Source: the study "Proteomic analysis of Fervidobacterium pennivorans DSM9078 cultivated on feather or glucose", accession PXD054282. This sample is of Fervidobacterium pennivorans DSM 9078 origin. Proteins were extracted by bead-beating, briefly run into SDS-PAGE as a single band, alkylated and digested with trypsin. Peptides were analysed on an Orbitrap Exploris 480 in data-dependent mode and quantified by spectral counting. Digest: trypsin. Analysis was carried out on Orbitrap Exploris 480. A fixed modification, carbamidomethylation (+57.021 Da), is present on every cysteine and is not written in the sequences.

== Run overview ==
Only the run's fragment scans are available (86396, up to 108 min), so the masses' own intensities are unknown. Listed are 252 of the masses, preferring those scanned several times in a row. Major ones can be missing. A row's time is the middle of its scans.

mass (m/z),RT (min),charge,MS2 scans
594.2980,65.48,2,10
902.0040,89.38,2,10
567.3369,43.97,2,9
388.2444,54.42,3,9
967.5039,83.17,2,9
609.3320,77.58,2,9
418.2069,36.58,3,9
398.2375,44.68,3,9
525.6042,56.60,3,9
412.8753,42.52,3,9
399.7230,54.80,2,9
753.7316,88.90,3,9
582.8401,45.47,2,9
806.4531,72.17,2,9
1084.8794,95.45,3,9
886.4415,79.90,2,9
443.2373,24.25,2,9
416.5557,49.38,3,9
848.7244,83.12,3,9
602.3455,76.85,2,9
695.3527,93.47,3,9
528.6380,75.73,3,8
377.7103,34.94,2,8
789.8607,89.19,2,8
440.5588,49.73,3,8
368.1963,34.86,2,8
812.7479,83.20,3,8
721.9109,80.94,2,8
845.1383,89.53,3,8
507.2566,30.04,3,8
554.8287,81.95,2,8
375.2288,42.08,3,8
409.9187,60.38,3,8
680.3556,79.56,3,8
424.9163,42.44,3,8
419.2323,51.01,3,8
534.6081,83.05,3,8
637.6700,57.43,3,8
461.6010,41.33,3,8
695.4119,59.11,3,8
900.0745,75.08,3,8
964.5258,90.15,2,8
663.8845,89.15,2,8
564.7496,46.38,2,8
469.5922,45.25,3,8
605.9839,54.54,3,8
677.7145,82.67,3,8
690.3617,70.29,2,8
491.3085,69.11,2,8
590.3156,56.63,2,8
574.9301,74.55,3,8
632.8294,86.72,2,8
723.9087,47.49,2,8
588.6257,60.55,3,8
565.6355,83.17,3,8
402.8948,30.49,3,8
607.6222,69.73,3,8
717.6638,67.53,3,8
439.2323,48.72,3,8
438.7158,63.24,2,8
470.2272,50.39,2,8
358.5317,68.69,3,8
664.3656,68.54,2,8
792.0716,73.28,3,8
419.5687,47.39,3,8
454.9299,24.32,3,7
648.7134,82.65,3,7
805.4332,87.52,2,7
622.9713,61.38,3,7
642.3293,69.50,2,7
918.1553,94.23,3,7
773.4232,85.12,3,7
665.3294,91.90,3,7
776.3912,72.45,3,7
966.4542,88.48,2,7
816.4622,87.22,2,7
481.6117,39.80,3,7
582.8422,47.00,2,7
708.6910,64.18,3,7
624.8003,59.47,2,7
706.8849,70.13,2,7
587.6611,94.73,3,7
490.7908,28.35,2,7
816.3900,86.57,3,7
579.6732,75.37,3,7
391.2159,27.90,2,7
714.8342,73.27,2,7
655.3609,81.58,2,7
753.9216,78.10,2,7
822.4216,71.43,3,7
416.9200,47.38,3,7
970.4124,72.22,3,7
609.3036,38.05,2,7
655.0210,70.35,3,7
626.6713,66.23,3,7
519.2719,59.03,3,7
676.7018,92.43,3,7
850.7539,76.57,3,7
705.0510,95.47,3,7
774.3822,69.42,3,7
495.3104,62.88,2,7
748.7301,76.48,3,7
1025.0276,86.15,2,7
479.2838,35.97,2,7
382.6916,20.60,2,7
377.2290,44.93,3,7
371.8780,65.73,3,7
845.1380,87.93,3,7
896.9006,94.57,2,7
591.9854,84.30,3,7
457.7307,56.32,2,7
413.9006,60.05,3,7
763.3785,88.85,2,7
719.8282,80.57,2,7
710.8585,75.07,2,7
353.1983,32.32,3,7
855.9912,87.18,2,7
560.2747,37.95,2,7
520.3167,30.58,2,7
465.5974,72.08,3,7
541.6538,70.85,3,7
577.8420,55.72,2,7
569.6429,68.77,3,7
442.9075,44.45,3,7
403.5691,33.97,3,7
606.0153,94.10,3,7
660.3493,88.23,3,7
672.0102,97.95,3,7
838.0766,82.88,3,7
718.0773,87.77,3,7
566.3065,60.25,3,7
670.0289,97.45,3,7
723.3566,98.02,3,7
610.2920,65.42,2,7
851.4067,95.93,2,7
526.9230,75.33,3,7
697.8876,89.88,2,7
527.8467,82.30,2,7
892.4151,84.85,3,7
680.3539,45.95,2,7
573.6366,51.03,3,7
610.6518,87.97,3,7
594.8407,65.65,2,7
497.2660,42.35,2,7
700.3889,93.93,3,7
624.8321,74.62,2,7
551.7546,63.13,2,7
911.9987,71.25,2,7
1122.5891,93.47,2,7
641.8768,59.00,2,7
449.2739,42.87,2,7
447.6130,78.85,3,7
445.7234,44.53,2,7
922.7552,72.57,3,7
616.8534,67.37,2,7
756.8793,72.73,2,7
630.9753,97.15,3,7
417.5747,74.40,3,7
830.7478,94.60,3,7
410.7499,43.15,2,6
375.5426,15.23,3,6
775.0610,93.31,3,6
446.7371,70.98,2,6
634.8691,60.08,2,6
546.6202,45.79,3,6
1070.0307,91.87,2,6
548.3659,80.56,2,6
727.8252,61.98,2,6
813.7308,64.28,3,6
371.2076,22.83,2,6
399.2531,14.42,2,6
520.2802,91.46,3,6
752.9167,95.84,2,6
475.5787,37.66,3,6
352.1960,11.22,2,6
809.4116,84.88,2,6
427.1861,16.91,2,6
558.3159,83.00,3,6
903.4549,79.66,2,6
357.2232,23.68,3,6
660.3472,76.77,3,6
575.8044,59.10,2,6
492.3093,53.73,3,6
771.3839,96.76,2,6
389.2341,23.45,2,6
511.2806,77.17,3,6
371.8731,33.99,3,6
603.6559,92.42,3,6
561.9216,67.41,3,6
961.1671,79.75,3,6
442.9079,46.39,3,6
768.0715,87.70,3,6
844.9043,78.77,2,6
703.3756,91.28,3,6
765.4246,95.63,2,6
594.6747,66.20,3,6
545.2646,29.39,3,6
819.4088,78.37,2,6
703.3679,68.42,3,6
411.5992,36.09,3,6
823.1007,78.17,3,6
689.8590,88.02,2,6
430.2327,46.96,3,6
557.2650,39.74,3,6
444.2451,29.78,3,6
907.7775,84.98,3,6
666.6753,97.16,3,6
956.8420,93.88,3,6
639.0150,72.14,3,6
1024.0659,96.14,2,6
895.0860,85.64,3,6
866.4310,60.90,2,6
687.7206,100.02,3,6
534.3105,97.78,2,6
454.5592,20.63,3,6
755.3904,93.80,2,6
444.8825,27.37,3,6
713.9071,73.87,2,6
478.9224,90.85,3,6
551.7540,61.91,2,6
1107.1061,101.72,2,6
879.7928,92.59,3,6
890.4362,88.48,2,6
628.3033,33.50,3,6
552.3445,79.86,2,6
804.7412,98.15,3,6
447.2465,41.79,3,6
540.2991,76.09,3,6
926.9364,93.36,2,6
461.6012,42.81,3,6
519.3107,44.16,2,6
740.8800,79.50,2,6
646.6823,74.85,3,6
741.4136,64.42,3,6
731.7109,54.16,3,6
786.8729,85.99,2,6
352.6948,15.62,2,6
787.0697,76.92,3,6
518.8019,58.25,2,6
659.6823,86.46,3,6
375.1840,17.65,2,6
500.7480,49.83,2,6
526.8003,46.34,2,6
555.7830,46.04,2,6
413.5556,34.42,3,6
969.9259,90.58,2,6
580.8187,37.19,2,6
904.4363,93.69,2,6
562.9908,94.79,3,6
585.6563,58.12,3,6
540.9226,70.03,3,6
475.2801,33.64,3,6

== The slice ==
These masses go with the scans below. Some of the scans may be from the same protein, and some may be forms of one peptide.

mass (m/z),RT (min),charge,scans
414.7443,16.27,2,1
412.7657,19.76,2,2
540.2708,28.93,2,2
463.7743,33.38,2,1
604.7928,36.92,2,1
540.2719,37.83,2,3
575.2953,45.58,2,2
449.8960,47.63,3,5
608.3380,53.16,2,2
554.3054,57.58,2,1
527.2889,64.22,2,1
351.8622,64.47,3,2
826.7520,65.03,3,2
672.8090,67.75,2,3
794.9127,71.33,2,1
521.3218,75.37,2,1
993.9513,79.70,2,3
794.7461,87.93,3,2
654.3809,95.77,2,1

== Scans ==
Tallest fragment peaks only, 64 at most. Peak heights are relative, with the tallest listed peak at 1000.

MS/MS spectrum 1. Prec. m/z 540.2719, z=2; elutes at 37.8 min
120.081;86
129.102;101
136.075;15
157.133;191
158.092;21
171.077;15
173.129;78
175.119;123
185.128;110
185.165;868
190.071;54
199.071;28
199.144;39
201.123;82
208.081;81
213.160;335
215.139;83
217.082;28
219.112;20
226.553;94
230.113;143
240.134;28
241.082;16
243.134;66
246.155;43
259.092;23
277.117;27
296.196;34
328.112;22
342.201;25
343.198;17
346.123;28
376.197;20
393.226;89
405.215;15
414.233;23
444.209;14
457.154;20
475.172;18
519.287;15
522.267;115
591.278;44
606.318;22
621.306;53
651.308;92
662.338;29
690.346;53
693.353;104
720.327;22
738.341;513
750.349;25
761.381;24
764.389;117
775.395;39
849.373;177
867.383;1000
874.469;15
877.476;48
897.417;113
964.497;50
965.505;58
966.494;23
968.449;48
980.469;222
Identified fragments:
  591.278 y5
  867.383 y7
  980.469 y8
  213.160 b2
  129.102 y1-H2O
  849.373 y7-H2O
  185.165 a2
  241.082 int(EE-H2O)
  259.092 int(EE)
  277.117 int(FE)
  120.081 Imm-F
Match: VIFEENNSK (prob. 0.60); VIEFENNSK (prob. 0.35)
The order of two neighbouring residues is in doubt.
Source protein: Heavy metal-translocating P-type ATPase, Cd/Co/Hg/Pb/Zn-transporting (Ferpe_0668, H9UBA2), if the peptide is right
Probably mixed in: ISIASSSIGSR, 2+, precursor 539.30. Ions: y1 175.119, b2 201.123, y5 519.287, y6 606.318, y7 693.353, y8 764.389, y9 877.476

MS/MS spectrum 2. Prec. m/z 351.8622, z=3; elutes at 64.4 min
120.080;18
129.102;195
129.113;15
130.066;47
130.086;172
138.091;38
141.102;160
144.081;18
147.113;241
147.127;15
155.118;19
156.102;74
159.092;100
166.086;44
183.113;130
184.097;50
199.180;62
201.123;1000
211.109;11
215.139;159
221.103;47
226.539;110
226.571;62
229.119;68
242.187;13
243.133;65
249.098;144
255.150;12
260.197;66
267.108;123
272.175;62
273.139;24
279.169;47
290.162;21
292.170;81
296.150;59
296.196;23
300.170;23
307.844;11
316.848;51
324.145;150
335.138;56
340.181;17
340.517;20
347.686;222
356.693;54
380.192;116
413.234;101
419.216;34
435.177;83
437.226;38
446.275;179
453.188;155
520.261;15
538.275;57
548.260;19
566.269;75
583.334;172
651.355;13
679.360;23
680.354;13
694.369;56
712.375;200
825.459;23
Identified fragments:
  147.113 y1
  260.197 y2
  446.275 y3
  583.334 y4
  292.170 y4^2+
  712.375 y5
  356.693 y5^2+
  825.459 y6
  413.234 y6^2+
  229.119 b2
  129.102 y1-H2O
  130.086 y1-NH3
  242.187 y2-H2O
  694.369 y5-H2O
  347.686 y5-H2O^2+
  211.109 b2-H2O
  201.123 a2
  215.139 int(IE-CO)
  243.133 int(IE)
  249.098 int(EH-H2O)
  267.108 int(EH)
  272.175 int(WI-CO)
  296.150 int(HW-CO)
  300.170 int(WI)
  324.145 int(HW)
  380.192 int(IEH)
  435.177 int(EHW-H2O)
  437.226 int(HWI)
  453.188 int(EHW)
  566.269 int(IEHW)
  159.092 Imm-W
Match: DLIEHWIK (prob. 0.99)
Source protein: Glutamine synthetase, type I (Ferpe_1870, H9UEH6)

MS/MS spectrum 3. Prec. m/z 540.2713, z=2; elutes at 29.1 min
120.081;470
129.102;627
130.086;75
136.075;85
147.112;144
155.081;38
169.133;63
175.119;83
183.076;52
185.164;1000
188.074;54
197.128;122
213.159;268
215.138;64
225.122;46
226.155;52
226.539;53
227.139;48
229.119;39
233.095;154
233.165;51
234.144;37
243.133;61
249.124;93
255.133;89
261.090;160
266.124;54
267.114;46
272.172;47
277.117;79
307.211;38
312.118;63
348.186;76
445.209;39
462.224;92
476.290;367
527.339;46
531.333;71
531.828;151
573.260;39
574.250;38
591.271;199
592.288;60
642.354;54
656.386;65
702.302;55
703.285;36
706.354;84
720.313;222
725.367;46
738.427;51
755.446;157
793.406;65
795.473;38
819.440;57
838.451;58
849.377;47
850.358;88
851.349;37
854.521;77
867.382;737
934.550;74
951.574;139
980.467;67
Identified fragments:
  147.112 y1
  234.144 y2
  348.186 y3
  462.224 y4
  591.271 y5
  720.313 y6
  867.382 y7
  980.467 y8
  213.159 b2
  129.102 y1-H2O
  130.086 y1-NH3
  573.260 y5-H2O
  574.250 y5-NH3
  702.302 y6-H2O
  703.285 y6-NH3
  849.377 y7-H2O
  850.358 y7-NH3
  185.164 a2
  249.124 int(FE-CO)
  277.117 int(FE)
  120.081 Imm-F
Match: VIFEENNSK (prob. 0.99)
Source protein: Heavy metal-translocating P-type ATPase, Cd/Co/Hg/Pb/Zn-transporting (Ferpe_0668, H9UBA2)

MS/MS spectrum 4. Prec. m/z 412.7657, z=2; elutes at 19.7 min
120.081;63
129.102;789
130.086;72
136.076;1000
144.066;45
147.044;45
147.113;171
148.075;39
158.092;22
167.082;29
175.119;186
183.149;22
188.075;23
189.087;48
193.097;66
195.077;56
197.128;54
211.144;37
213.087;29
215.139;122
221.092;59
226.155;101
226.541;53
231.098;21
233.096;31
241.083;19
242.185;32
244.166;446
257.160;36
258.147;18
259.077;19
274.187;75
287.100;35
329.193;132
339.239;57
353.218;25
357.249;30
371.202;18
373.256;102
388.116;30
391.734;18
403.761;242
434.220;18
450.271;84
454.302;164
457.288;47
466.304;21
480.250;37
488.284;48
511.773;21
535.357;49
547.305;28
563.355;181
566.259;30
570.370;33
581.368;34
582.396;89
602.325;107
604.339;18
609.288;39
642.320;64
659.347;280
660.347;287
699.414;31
Identified fragments:
  147.113 y1
  244.166 y2
  357.249 y3
  454.302 y4
  582.396 y5
  581.368 b5
  129.102 y1-H2O
  130.086 y1-NH3
  226.155 y2-H2O
  339.239 y3-H2O
  353.218 b3-H2O
  450.271 b4-H2O
  563.355 b5-H2O
  215.139 a2
  403.761 prec-H2O^2+
Match: ELKPLPK (prob. 0.99)
Source protein: Glutamine synthetase, type I (Ferpe_1870, H9UEH6)
Probably mixed in: YGNDVVR, 2+, precursor 411.71. Ions: y1 175.119, b2 221.092, y2 274.187, y3 373.256, y4 488.284, y5 602.325, y6 659.347

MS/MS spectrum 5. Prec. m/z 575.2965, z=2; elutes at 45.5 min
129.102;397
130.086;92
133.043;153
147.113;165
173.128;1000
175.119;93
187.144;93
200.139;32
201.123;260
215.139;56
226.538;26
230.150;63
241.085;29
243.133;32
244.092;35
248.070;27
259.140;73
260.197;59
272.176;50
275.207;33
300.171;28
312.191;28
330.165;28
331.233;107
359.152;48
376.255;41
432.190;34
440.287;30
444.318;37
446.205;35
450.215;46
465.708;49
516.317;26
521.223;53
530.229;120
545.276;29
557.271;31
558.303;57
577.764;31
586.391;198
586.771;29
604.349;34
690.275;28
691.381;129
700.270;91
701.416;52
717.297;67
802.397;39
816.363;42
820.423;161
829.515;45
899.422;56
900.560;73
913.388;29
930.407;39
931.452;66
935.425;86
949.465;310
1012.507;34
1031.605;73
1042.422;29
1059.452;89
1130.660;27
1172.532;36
Identified fragments:
  147.113 y1
  260.197 y2
  331.233 y3
  444.318 y4
  604.349 y5
  691.381 y6
  820.423 y7
  949.465 y8
  201.123 b2
  330.165 b3
  129.102 y1-H2O
  130.086 y1-NH3
  931.452 y8-H2O
  173.128 a2
  215.139 int(LE-CO)
  243.133 int(LE)
  248.070 int(SC)
  432.190 int(SCIA)
  133.043 Imm-C(cam)
Match: SLEESCIALK (prob. 0.99)
Source protein: Glutamine synthetase, type I (Ferpe_1870, H9UEH6)

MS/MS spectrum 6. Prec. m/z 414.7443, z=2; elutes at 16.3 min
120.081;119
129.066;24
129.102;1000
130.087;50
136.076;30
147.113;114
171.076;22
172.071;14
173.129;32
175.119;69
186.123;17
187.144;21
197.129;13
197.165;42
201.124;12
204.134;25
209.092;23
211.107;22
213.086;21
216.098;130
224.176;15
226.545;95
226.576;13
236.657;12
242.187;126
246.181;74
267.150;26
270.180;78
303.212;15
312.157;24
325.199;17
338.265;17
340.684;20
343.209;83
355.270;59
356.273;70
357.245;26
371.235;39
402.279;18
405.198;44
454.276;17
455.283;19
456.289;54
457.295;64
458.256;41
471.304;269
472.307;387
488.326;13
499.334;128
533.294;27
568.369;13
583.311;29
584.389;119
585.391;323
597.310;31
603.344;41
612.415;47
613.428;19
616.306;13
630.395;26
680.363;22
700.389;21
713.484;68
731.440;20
Identified fragments:
  147.113 y1
  246.181 y2
  458.256 y4
  700.389 y6
  242.187 b2
  371.235 b3
  583.311 b5
  129.102 y1-H2O
  130.087 y1-NH3
  224.176 b2-H2O
Match: KIEPDVK (prob. 0.90)
Source protein: Heavy metal-translocating P-type ATPase, Cd/Co/Hg/Pb/Zn-transporting (Ferpe_0668, H9UBA2)

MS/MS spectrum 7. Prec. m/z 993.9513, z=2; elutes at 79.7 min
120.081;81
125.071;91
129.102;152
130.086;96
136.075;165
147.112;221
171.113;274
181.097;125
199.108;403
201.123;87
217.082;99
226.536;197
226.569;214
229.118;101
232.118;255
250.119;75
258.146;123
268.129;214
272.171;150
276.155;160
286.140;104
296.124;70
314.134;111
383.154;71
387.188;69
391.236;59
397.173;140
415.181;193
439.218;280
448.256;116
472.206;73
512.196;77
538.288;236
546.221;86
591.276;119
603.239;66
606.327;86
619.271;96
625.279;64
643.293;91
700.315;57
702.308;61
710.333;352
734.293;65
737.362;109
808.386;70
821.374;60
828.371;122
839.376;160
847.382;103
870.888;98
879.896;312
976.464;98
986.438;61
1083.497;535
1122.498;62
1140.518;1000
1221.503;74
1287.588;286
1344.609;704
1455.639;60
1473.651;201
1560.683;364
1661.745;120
Identified fragments:
  147.112 y1
  276.155 y2
  439.218 y3
  538.288 y4
  710.333 y6
  839.376 y7
  986.438 y8
  1083.497 y9
  1140.518 y10
  1287.588 y11
  1344.609 y12
  1473.651 y13
  1560.683 y14
  879.896 y16^2+
  229.118 b2
  643.293 b6
  700.315 b7
  847.382 b8
  129.102 y1-H2O
  130.086 y1-NH3
  258.146 y2-H2O
  821.374 y7-H2O
  1455.639 y13-H2O
  870.888 y16-H2O^2+
  625.279 b6-H2O
  201.123 a2
  171.113 int(PT-CO)
  181.097 int(PT-H2O)
  199.108 int(PT)
  217.082 int(SE)
  268.129 int(PTS-H2O)
  286.140 int(PTS)
  296.124 int(DPT-H2O)
  314.134 int(DPT)
  415.181 int(PTSE)
  472.206 int(PTSEG)
  546.221 int(PFEGD)
  619.271 int(PTSEGF)
  120.081 Imm-F
  136.075 Imm-Y
Match: IDPTSEGFGPFEGDVYEK (prob. 0.99)
Source protein: Glutamine synthetase, type I (Ferpe_1870, H9UEH6)

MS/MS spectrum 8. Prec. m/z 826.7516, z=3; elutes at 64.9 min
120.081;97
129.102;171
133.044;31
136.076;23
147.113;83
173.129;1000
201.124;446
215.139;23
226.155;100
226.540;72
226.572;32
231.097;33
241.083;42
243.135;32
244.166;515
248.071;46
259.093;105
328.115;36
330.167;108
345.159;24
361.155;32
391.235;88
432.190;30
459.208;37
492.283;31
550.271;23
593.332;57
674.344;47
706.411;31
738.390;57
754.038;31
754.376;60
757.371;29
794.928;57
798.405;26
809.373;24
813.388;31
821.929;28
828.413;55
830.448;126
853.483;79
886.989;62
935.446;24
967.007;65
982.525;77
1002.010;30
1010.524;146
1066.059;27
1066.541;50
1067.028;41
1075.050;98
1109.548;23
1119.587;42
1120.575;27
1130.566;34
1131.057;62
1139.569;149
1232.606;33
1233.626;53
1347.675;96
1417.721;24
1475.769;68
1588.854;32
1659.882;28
Relative to scan 5, this peptide measures about 1328.65 Da heavier. Shared peaks include that scan's b2, b3 and y1. Moved by the same mass: scan 5's y2 to 1588.854 (y13 here), y3 to 1659.882 (y14 here).
Identified fragments:
  147.113 y1
  244.166 y2
  391.235 y3
  492.283 y4
  593.332 y5
  706.411 y6
  853.483 y7
  982.525 y8
  1119.587 y9
  1233.626 y10
  1347.675 y11
  674.344 y11^2+
  1475.769 y12
  738.390 y12^2+
  1588.854 y13
  794.928 y13^2+
  1659.882 y14
  830.448 y14^2+
  886.989 y15^2+
  967.007 y16^2+
  1010.524 y17^2+
  1075.050 y18^2+
  1139.569 y19^2+
  201.124 b2
  330.167 b3
  459.208 b4
  813.388 b14^2+
  129.102 y1-H2O
  226.155 y2-H2O
  821.929 y14-NH3^2+
  1002.010 y17-NH3^2+
  1066.541 y18-NH3^2+
  1130.566 y19-H2O^2+
  1131.057 y19-NH3^2+
  173.129 a2
  215.139 int(LT)
  231.097 int(EE-CO)
  241.083 int(EE-H2O)
  243.135 int(LE)
  248.071 int(SC)
  259.093 int(EE)
  345.159 int(CIA)
  361.155 int(SCI)
  432.190 int(SCIA)
  120.081 Imm-F
  133.044 Imm-C(cam)
Match: SLEESCIALKNNHEFLTTFPK (prob. 0.99)
Source protein: Glutamine synthetase, type I (Ferpe_1870, H9UEH6)

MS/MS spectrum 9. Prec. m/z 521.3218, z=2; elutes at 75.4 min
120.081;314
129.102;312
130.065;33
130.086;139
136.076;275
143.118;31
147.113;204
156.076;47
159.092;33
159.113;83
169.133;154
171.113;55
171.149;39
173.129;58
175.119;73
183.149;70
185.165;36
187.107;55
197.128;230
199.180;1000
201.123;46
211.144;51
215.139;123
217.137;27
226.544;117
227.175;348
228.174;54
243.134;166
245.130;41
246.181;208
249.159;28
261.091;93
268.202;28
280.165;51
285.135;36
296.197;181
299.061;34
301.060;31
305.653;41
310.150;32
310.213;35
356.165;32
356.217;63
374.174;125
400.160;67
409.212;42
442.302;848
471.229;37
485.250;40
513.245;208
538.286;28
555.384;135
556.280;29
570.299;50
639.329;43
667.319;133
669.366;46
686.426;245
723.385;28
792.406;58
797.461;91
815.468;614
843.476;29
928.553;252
Identified fragments:
  147.113 y1
  246.181 y2
  442.302 y4
  555.384 y5
  686.426 y6
  815.468 y7
  928.553 y8
  227.175 b2
  356.217 b3
  129.102 y1-H2O
  130.086 y1-NH3
  797.461 y7-H2O
  199.180 a2
  169.133 int(PV-CO)
  183.149 int(LP-CO)
  197.128 int(PV)
  211.144 int(LP)
  215.139 int(LE-CO)
  217.137 int(ML-CO)
  243.134 int(LE)
  245.130 int(ML)
  261.091 int(EM)
  296.197 int(PVV)
  310.213 int(LPV)
  356.165 int(LEM-H2O)
  374.174 int(LEM)
  471.229 int(EMLP)
Match: ILEMLPVVK (prob. 0.99)
Source protein: Uncharacterized protein (Ferpe_1029, H9UC94)

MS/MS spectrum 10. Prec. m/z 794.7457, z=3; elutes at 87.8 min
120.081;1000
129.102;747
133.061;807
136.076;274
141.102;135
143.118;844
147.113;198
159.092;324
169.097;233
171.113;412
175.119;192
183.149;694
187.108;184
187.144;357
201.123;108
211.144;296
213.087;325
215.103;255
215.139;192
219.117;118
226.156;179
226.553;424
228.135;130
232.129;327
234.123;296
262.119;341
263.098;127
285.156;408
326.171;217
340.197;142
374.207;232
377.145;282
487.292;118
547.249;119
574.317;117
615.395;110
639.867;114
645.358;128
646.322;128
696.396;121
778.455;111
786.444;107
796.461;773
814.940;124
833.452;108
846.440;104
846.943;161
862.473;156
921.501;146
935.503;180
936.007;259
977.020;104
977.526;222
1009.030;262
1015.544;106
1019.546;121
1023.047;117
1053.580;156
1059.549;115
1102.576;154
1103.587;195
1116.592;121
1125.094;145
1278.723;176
Identified fragments:
  147.113 y1
  1053.580 y8
  1278.723 y10
  639.867 y10^2+
  1009.030 y16^2+
  129.102 y1-H2O
  862.473 y14-NH3^2+
  936.007 y15-NH3^2+
  120.081 Imm-F
  159.092 Imm-W
Match: NNHEFLTTFPKDLIEHWIK (prob. 0.60)
Source protein: Glutamine synthetase, type I (Ferpe_1870, H9UEH6), if the peptide is right

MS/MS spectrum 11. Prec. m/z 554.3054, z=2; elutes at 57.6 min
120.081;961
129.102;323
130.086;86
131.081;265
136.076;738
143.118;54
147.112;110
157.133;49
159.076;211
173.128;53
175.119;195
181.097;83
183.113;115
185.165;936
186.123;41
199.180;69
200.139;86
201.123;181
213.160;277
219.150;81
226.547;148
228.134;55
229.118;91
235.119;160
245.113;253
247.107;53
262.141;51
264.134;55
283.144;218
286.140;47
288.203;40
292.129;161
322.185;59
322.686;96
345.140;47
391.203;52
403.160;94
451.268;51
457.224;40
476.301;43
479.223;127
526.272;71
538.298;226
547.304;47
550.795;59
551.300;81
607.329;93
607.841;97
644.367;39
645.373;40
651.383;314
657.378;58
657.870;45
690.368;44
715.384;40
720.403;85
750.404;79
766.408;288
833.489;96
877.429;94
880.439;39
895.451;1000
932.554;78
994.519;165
Identified fragments:
  175.119 y1
  288.203 y2
  451.268 y3
  538.298 y4
  651.383 y5
  766.408 y6
  895.451 y7
  994.519 y8
  213.160 b2
  457.224 b4
  185.165 a2
  173.128 int(IS-CO)
  183.113 int(IS-H2O)
  201.123 int(IS)
  229.118 int(VE)
  136.076 Imm-Y
Match: LVEDISYIR (prob. 0.99)
Source protein: Uncharacterized protein (Ferpe_1029, H9UC94)

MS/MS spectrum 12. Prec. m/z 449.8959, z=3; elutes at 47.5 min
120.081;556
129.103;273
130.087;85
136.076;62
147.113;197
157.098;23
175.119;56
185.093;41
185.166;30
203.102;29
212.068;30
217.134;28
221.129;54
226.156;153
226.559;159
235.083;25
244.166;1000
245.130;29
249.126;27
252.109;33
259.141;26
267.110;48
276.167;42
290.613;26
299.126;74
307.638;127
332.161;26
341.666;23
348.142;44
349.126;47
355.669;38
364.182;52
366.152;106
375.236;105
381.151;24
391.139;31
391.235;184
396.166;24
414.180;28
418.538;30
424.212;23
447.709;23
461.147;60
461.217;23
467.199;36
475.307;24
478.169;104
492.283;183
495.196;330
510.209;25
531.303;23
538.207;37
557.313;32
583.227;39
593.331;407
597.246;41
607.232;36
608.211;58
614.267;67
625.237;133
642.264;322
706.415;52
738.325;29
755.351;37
Compared with scan 8, the neutral mass is about 1130.57 Da lighter. Recurring here: scan 8's y1, y2, y3, y4, y5 and y6.
Identified fragments:
  147.113 y1
  244.166 y2
  391.235 y3
  492.283 y4
  593.331 y5
  706.415 y6
  366.152 b3
  495.196 b4
  642.264 b5
  755.351 b6
  129.103 y1-H2O
  130.087 y1-NH3
  226.156 y2-H2O
  212.068 b2-NH3
  348.142 b3-H2O
  349.126 b3-NH3
  478.169 b4-NH3
  625.237 b5-NH3
  738.325 b6-NH3
  467.199 a4
  614.267 a5
  185.093 int(TT-H2O)
  203.102 int(TT)
  217.134 int(FP-CO)
  221.129 int(TF-CO)
  245.130 int(FP)
  249.126 int(TF)
  252.109 int(NH)
  267.110 int(HE)
  381.151 int(NHE)
  396.166 int(HEF-H2O)
  414.180 int(HEF)
  120.081 Imm-F
Match: NNHEFLTTFPK (prob. 0.99)
Source protein: Glutamine synthetase, type I (Ferpe_1870, H9UEH6)

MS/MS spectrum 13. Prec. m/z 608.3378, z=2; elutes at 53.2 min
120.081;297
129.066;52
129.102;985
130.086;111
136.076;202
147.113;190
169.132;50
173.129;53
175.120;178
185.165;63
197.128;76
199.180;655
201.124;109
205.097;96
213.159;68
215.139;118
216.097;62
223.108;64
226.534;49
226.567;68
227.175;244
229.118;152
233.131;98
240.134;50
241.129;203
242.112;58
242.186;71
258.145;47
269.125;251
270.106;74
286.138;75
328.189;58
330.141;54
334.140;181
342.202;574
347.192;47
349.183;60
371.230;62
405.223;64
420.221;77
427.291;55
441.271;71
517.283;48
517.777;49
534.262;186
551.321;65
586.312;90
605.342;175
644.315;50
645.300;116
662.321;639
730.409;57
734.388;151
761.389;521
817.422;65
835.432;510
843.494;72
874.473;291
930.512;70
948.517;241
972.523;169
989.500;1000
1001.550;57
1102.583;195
Identified fragments:
  175.120 y1
  349.183 y3
  420.221 y4
  534.262 y5
  662.321 y6
  761.389 y7
  874.473 y8
  989.500 y9
  1102.583 y10
  227.175 b2
  342.202 b3
  644.315 y6-H2O
  645.300 y6-NH3
  199.180 a2
  185.165 int(LV-CO)
  201.124 int(LD-CO)
  213.159 int(LV)
  229.118 int(LD)
  328.189 int(DLV)
  441.271 int(LDLV)
Match: ILDLVQNASSR (prob. 0.99)
Source protein: Heavy metal-translocating P-type ATPase, Cd/Co/Hg/Pb/Zn-transporting (Ferpe_0668, H9UBA2)

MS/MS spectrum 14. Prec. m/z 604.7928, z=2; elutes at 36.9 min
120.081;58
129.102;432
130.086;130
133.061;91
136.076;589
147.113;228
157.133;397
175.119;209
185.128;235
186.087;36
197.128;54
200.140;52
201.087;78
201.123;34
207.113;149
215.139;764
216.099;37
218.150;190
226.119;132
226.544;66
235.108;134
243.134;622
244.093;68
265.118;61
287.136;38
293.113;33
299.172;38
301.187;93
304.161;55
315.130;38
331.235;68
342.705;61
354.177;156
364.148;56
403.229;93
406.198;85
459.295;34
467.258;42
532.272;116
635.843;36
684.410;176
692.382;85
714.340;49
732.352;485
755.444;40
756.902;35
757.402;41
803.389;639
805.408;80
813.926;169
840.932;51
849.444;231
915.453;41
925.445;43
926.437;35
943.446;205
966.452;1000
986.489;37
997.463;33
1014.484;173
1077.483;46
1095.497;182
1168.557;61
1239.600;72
Identified fragments:
  175.119 y1
  304.161 y2
  403.229 y3
  532.272 y4
  732.352 y6
  803.389 y7
  966.452 y8
  1095.497 y9
  243.134 b2
  406.198 b3
  287.136 y2-NH3
  714.340 y6-H2O
  1077.483 y9-H2O
  215.139 a2
  201.087 int(AE)
  207.113 int(YA-CO)
  235.108 int(YA)
  265.118 int(EY-CO)
  293.113 int(EY)
  364.148 int(EYA)
  136.076 Imm-Y
Match: LEYAEAEVER (prob. 0.99)
Source protein: Uncharacterized protein (Ferpe_1029, H9UC94)
Probably mixed in: IANEIERETAPQQLAK, 3+, precursor 604.33. Ions: y1 147.113, b2 185.128, y2 218.150, b3 299.172, y3 331.235, y4 459.295, y7 755.444

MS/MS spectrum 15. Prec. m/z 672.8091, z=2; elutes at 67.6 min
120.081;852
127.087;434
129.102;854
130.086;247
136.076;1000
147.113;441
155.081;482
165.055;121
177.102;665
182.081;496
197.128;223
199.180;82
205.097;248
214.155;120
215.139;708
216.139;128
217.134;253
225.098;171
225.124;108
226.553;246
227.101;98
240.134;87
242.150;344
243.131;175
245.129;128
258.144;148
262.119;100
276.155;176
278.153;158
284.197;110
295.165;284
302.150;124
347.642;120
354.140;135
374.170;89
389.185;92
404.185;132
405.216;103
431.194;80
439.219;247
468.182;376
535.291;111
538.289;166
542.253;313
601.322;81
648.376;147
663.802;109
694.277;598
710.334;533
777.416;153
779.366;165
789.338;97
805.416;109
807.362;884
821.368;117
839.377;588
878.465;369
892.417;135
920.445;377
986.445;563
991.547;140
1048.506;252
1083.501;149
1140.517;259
Compared with scan 7, this peptide measures about 642.28 Da lighter. Recurring here: scan 7's y2, y3, y4, y6, y7, y8, y9 and y10. Moved by the same mass: that scan's b8 to 205.097 (b2 here).
Identified fragments:
  147.113 y1
  276.155 y2
  439.219 y3
  538.289 y4
  710.334 y6
  839.377 y7
  986.445 y8
  1083.501 y9
  542.253 y9^2+
  1140.517 y10
  205.097 b2
  262.119 b3
  129.102 y1-H2O
  130.086 y1-NH3
  258.144 y2-H2O
  821.368 y7-H2O
  177.102 a2
  663.802 prec-H2O^2+
  302.150 int(FGP)
  374.170 int(PFE)
  431.194 int(GPFE)
  120.081 Imm-F
  136.076 Imm-Y
Match: GFGPFEGDVYEK (prob. 0.99)
Source protein: Glutamine synthetase, type I (Ferpe_1870, H9UEH6)

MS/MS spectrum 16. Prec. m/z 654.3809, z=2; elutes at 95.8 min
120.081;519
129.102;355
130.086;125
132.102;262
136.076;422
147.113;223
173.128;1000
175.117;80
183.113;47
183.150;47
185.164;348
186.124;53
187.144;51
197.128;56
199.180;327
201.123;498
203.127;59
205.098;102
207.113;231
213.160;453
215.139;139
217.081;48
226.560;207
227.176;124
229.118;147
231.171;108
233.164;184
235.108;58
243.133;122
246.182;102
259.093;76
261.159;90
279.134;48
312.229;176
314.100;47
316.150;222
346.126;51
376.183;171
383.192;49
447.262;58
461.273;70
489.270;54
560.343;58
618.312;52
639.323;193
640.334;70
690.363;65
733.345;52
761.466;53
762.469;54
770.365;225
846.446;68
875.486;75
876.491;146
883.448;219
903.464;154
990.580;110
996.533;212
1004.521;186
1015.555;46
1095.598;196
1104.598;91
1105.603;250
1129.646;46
Identified fragments:
  175.117 y1
  639.323 y5
  770.365 y6
  883.448 y7
  996.533 y8
  1095.598 y9
  213.160 b2
  312.229 b3
  185.164 a2
  120.081 Imm-F
  136.076 Imm-Y
Match: IVVLIMPYGFR (prob. 0.99)
Source protein: Uncharacterized protein (Ferpe_1029, H9UC94)

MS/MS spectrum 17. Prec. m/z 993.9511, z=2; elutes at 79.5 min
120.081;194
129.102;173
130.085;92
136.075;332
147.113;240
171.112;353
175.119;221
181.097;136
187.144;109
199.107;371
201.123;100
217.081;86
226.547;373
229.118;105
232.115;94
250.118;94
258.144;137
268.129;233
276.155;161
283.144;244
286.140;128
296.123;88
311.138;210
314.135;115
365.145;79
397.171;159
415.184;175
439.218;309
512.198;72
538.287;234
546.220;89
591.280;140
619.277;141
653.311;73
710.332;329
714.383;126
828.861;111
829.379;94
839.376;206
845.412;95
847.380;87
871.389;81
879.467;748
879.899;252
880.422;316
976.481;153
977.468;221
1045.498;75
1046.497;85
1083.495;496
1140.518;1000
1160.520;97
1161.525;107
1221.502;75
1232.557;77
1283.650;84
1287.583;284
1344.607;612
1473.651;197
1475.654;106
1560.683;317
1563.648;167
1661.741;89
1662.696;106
Same precursor as scan 7 and at about the same time. Shared peaks include that scan's y7, y9, y10, y11, y12, y13, y14 and y16^2+.
Identified fragments:
  147.113 y1
  276.155 y2
  439.218 y3
  538.287 y4
  653.311 y5
  710.332 y6
  839.376 y7
  1083.495 y9
  1140.518 y10
  1287.583 y11
  1344.607 y12
  1473.651 y13
  1560.683 y14
  1661.741 y15
  879.899 y16^2+
  229.118 b2
  847.380 b8
  129.102 y1-H2O
  130.085 y1-NH3
  258.144 y2-H2O
  871.389 y16-NH3^2+
  201.123 a2
  171.112 int(PT-CO)
  181.097 int(PT-H2O)
  199.107 int(PT)
  217.081 int(SE)
  268.129 int(PTS-H2O)
  286.140 int(PTS)
  296.123 int(DPT-H2O)
  314.135 int(DPT)
  415.184 int(PTSE)
  546.220 int(PFEGD)
  120.081 Imm-F
  136.075 Imm-Y
Match: IDPTSEGFGPFEGDVYEK (prob. 0.99)
Source protein: Glutamine synthetase, type I (Ferpe_1870, H9UEH6)

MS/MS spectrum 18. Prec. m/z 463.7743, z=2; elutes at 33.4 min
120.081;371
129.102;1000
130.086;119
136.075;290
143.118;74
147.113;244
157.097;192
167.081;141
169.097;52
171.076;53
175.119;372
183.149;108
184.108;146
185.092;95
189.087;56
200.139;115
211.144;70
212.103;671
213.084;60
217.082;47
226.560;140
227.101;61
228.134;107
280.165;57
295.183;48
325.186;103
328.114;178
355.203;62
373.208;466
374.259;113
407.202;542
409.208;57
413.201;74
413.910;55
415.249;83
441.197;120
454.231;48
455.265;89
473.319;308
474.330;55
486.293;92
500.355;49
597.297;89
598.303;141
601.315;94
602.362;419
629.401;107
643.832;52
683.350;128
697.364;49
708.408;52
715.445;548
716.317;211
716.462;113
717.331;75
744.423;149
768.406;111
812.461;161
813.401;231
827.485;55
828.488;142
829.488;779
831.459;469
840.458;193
Identified fragments: -
Match: unidentified
Some peaks fit a peptide that may have been co-isolated: LPDDIPEK, 2+, precursor 463.74. Ions: y1 147.113, b2 211.144, y3 373.208, b4 441.197, y4 486.293, y5 601.315, y7 813.401

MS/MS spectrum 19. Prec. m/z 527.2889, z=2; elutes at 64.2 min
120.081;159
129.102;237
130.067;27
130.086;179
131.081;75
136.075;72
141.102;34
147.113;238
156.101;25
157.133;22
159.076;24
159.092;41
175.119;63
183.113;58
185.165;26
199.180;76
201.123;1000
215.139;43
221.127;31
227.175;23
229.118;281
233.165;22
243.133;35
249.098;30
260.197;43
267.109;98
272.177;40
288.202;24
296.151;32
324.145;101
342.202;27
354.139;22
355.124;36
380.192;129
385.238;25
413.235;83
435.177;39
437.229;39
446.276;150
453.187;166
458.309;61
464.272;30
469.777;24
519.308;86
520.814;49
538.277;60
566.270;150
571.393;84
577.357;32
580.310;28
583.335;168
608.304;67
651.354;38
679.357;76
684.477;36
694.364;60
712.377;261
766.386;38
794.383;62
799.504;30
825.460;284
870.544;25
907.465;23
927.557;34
The same neutral mass as scan 2, in a different charge state and at about the same time. Recurring here: that scan's b2, y1, y2, y3, y4, y5, y6 and y6^2+.
Identified fragments:
  147.113 y1
  260.197 y2
  446.276 y3
  583.335 y4
  712.377 y5
  825.460 y6
  413.235 y6^2+
  469.777 y7^2+
  229.118 b2
  342.202 b3
  608.304 b5
  794.383 b6
  907.465 b7
  129.102 y1-H2O
  130.086 y1-NH3
  694.364 y5-H2O
  201.123 a2
  580.310 a5
  766.386 a6
  199.180 int(LI-CO)
  215.139 int(IE-CO)
  227.175 int(LI)
  243.133 int(IE)
  249.098 int(EH-H2O)
  267.109 int(EH)
  296.151 int(HW-CO)
  324.145 int(HW)
  380.192 int(IEH)
  435.177 int(EHW-H2O)
  437.229 int(HWI)
  453.187 int(EHW)
  566.270 int(IEHW)
  159.092 Imm-W
Match: DLIEHWIK (prob. 0.99)
Source protein: Glutamine synthetase, type I (Ferpe_1870, H9UEH6)

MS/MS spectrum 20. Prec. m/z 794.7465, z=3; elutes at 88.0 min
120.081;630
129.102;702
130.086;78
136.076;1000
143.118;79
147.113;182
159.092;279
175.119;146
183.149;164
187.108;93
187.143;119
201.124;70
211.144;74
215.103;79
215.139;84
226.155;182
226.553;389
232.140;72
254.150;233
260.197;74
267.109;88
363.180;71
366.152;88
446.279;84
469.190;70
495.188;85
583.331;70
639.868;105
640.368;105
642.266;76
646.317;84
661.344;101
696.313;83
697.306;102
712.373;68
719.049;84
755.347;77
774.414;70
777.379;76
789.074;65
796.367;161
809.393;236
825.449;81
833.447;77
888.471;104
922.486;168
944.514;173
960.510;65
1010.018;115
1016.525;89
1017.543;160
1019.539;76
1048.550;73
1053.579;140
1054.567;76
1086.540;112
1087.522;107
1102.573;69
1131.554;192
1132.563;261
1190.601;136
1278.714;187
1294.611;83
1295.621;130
Compared with scan 12, the neutral mass is about 1034.55 Da heavier. Shared peaks include scan 12's b3, b4, b5, b6 and y1. Moved by the same mass: scan 12's y2 to 1278.714 (y10 here).
Identified fragments:
  147.113 y1
  260.197 y2
  446.279 y3
  583.331 y4
  712.373 y5
  825.449 y6
  1053.579 y8
  1278.714 y10
  639.868 y10^2+
  944.514 y15^2+
  366.152 b3
  495.188 b4
  642.266 b5
  755.347 b6
  129.102 y1-H2O
  130.086 y1-NH3
  789.074 prec-NH3^3+
  120.081 Imm-F
  159.092 Imm-W
  640.368 y10^2+ M+1
Match: NNHEFLTTFPKDLIEHWIK (prob. 0.99)
Source protein: Glutamine synthetase, type I (Ferpe_1870, H9UEH6)
Probably mixed in: MAHEVGALLYYDGANLNAIMGR, 3+, precursor 793.72. Ions: y1 175.119, y2 232.140, y3 363.180, y6 661.344, b7 696.313, b8 809.393, y8 888.471, b9 922.486, y10 1016.525, y11 1131.554, y12 1294.611

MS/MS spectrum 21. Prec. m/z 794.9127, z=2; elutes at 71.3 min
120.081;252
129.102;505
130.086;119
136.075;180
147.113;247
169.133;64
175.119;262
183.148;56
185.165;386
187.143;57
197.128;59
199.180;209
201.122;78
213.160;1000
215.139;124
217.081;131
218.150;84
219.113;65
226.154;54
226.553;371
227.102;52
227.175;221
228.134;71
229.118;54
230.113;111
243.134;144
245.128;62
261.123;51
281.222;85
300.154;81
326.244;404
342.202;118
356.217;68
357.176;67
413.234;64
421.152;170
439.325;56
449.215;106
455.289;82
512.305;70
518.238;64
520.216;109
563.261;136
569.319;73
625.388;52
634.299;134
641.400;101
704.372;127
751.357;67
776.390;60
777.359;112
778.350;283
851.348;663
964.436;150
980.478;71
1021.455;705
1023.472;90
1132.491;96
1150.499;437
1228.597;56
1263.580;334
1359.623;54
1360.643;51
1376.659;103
Identified fragments:
  147.113 y1
  218.150 y2
  449.215 y4
  563.261 y5
  634.299 y6
  851.348 y8
  964.436 y9
  1021.455 y10
  1150.499 y11
  1263.580 y12
  1376.659 y13
  213.160 b2
  326.244 b3
  439.325 b4
  625.388 b6
  129.102 y1-H2O
  130.086 y1-NH3
  201.122 y2-NH3
  1132.491 y11-H2O
  185.165 a2
  199.180 int(LI-CO)
  215.139 int(LE-CO)
  227.175 int(LI)
  228.134 int(GLG)
  243.134 int(LE)
  300.154 int(LEG)
  356.217 int(ILE)
  357.176 int(EGLG)
Match: VLILEGLGCANCAAK (prob. 0.99)
Source protein: Heavy metal-translocating P-type ATPase, Cd/Co/Hg/Pb/Zn-transporting (Ferpe_0668, H9UBA2)

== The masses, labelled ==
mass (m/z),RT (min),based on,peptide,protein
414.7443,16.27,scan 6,KIEPDVK,"Heavy metal-translocating P-type ATPase, Cd/Co/Hg/Pb/Zn-transporting (H9UBA2)"
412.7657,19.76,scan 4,ELKPLPK,"Glutamine synthetase, type I (H9UEH6)"
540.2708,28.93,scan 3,VIFEENNSK,"Heavy metal-translocating P-type ATPase, Cd/Co/Hg/Pb/Zn-transporting (H9UBA2)"
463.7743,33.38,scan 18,unknown,-
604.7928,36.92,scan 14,LEYAEAEVER,Uncharacterized protein (H9UC94)
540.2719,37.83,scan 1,VIFEENNSK (uncertain),"Heavy metal-translocating P-type ATPase, Cd/Co/Hg/Pb/Zn-transporting (H9UBA2), if the peptide is right"
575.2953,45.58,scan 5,SLEESCIALK,"Glutamine synthetase, type I (H9UEH6)"
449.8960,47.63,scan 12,NNHEFLTTFPK,"Glutamine synthetase, type I (H9UEH6)"
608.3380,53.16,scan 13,ILDLVQNASSR,"Heavy metal-translocating P-type ATPase, Cd/Co/Hg/Pb/Zn-transporting (H9UBA2)"
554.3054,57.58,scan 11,LVEDISYIR,Uncharacterized protein (H9UC94)
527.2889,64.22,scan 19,DLIEHWIK,"Glutamine synthetase, type I (H9UEH6)"
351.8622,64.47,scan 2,DLIEHWIK,"Glutamine synthetase, type I (H9UEH6)"
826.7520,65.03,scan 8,SLEESCIALKNNHEFLTTFPK,"Glutamine synthetase, type I (H9UEH6)"
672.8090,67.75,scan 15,GFGPFEGDVYEK,"Glutamine synthetase, type I (H9UEH6)"
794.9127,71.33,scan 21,VLILEGLGCANCAAK,"Heavy metal-translocating P-type ATPase, Cd/Co/Hg/Pb/Zn-transporting (H9UBA2)"
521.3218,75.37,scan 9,ILEMLPVVK,Uncharacterized protein (H9UC94)
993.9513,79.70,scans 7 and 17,IDPTSEGFGPFEGDVYEK,"Glutamine synthetase, type I (H9UEH6)"
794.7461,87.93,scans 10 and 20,NNHEFLTTFPKDLIEHWIK,"Glutamine synthetase, type I (H9UEH6)"
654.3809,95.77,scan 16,IVVLIMPYGFR,Uncharacterized protein (H9UC94)

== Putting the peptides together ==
- Scans 2, 4, 5, 7, 8, 12, 15, 17, 19 and 20: 8 peptides of Glutamine synthetase, type I (Ferpe_1870, H9UEH6). These scans cover residues 379-432 of its 456 residues. Scan 10 may belong here too.
- Scans 3, 6, 13 and 21: 4 peptides of Heavy metal-translocating P-type ATPase, Cd/Co/Hg/Pb/Zn-transporting (Ferpe_0668, H9UBA2). These scans cover residues 83-97, 143-158 and 377-387 of its 786 residues. Scan 1 may belong here too.
- Scans 9, 11, 14 and 16: 4 peptides of Uncharacterized protein (Ferpe_1029, H9UC94). These scans cover residues 164-182, 187-195 and 359-369 of its 425 residues.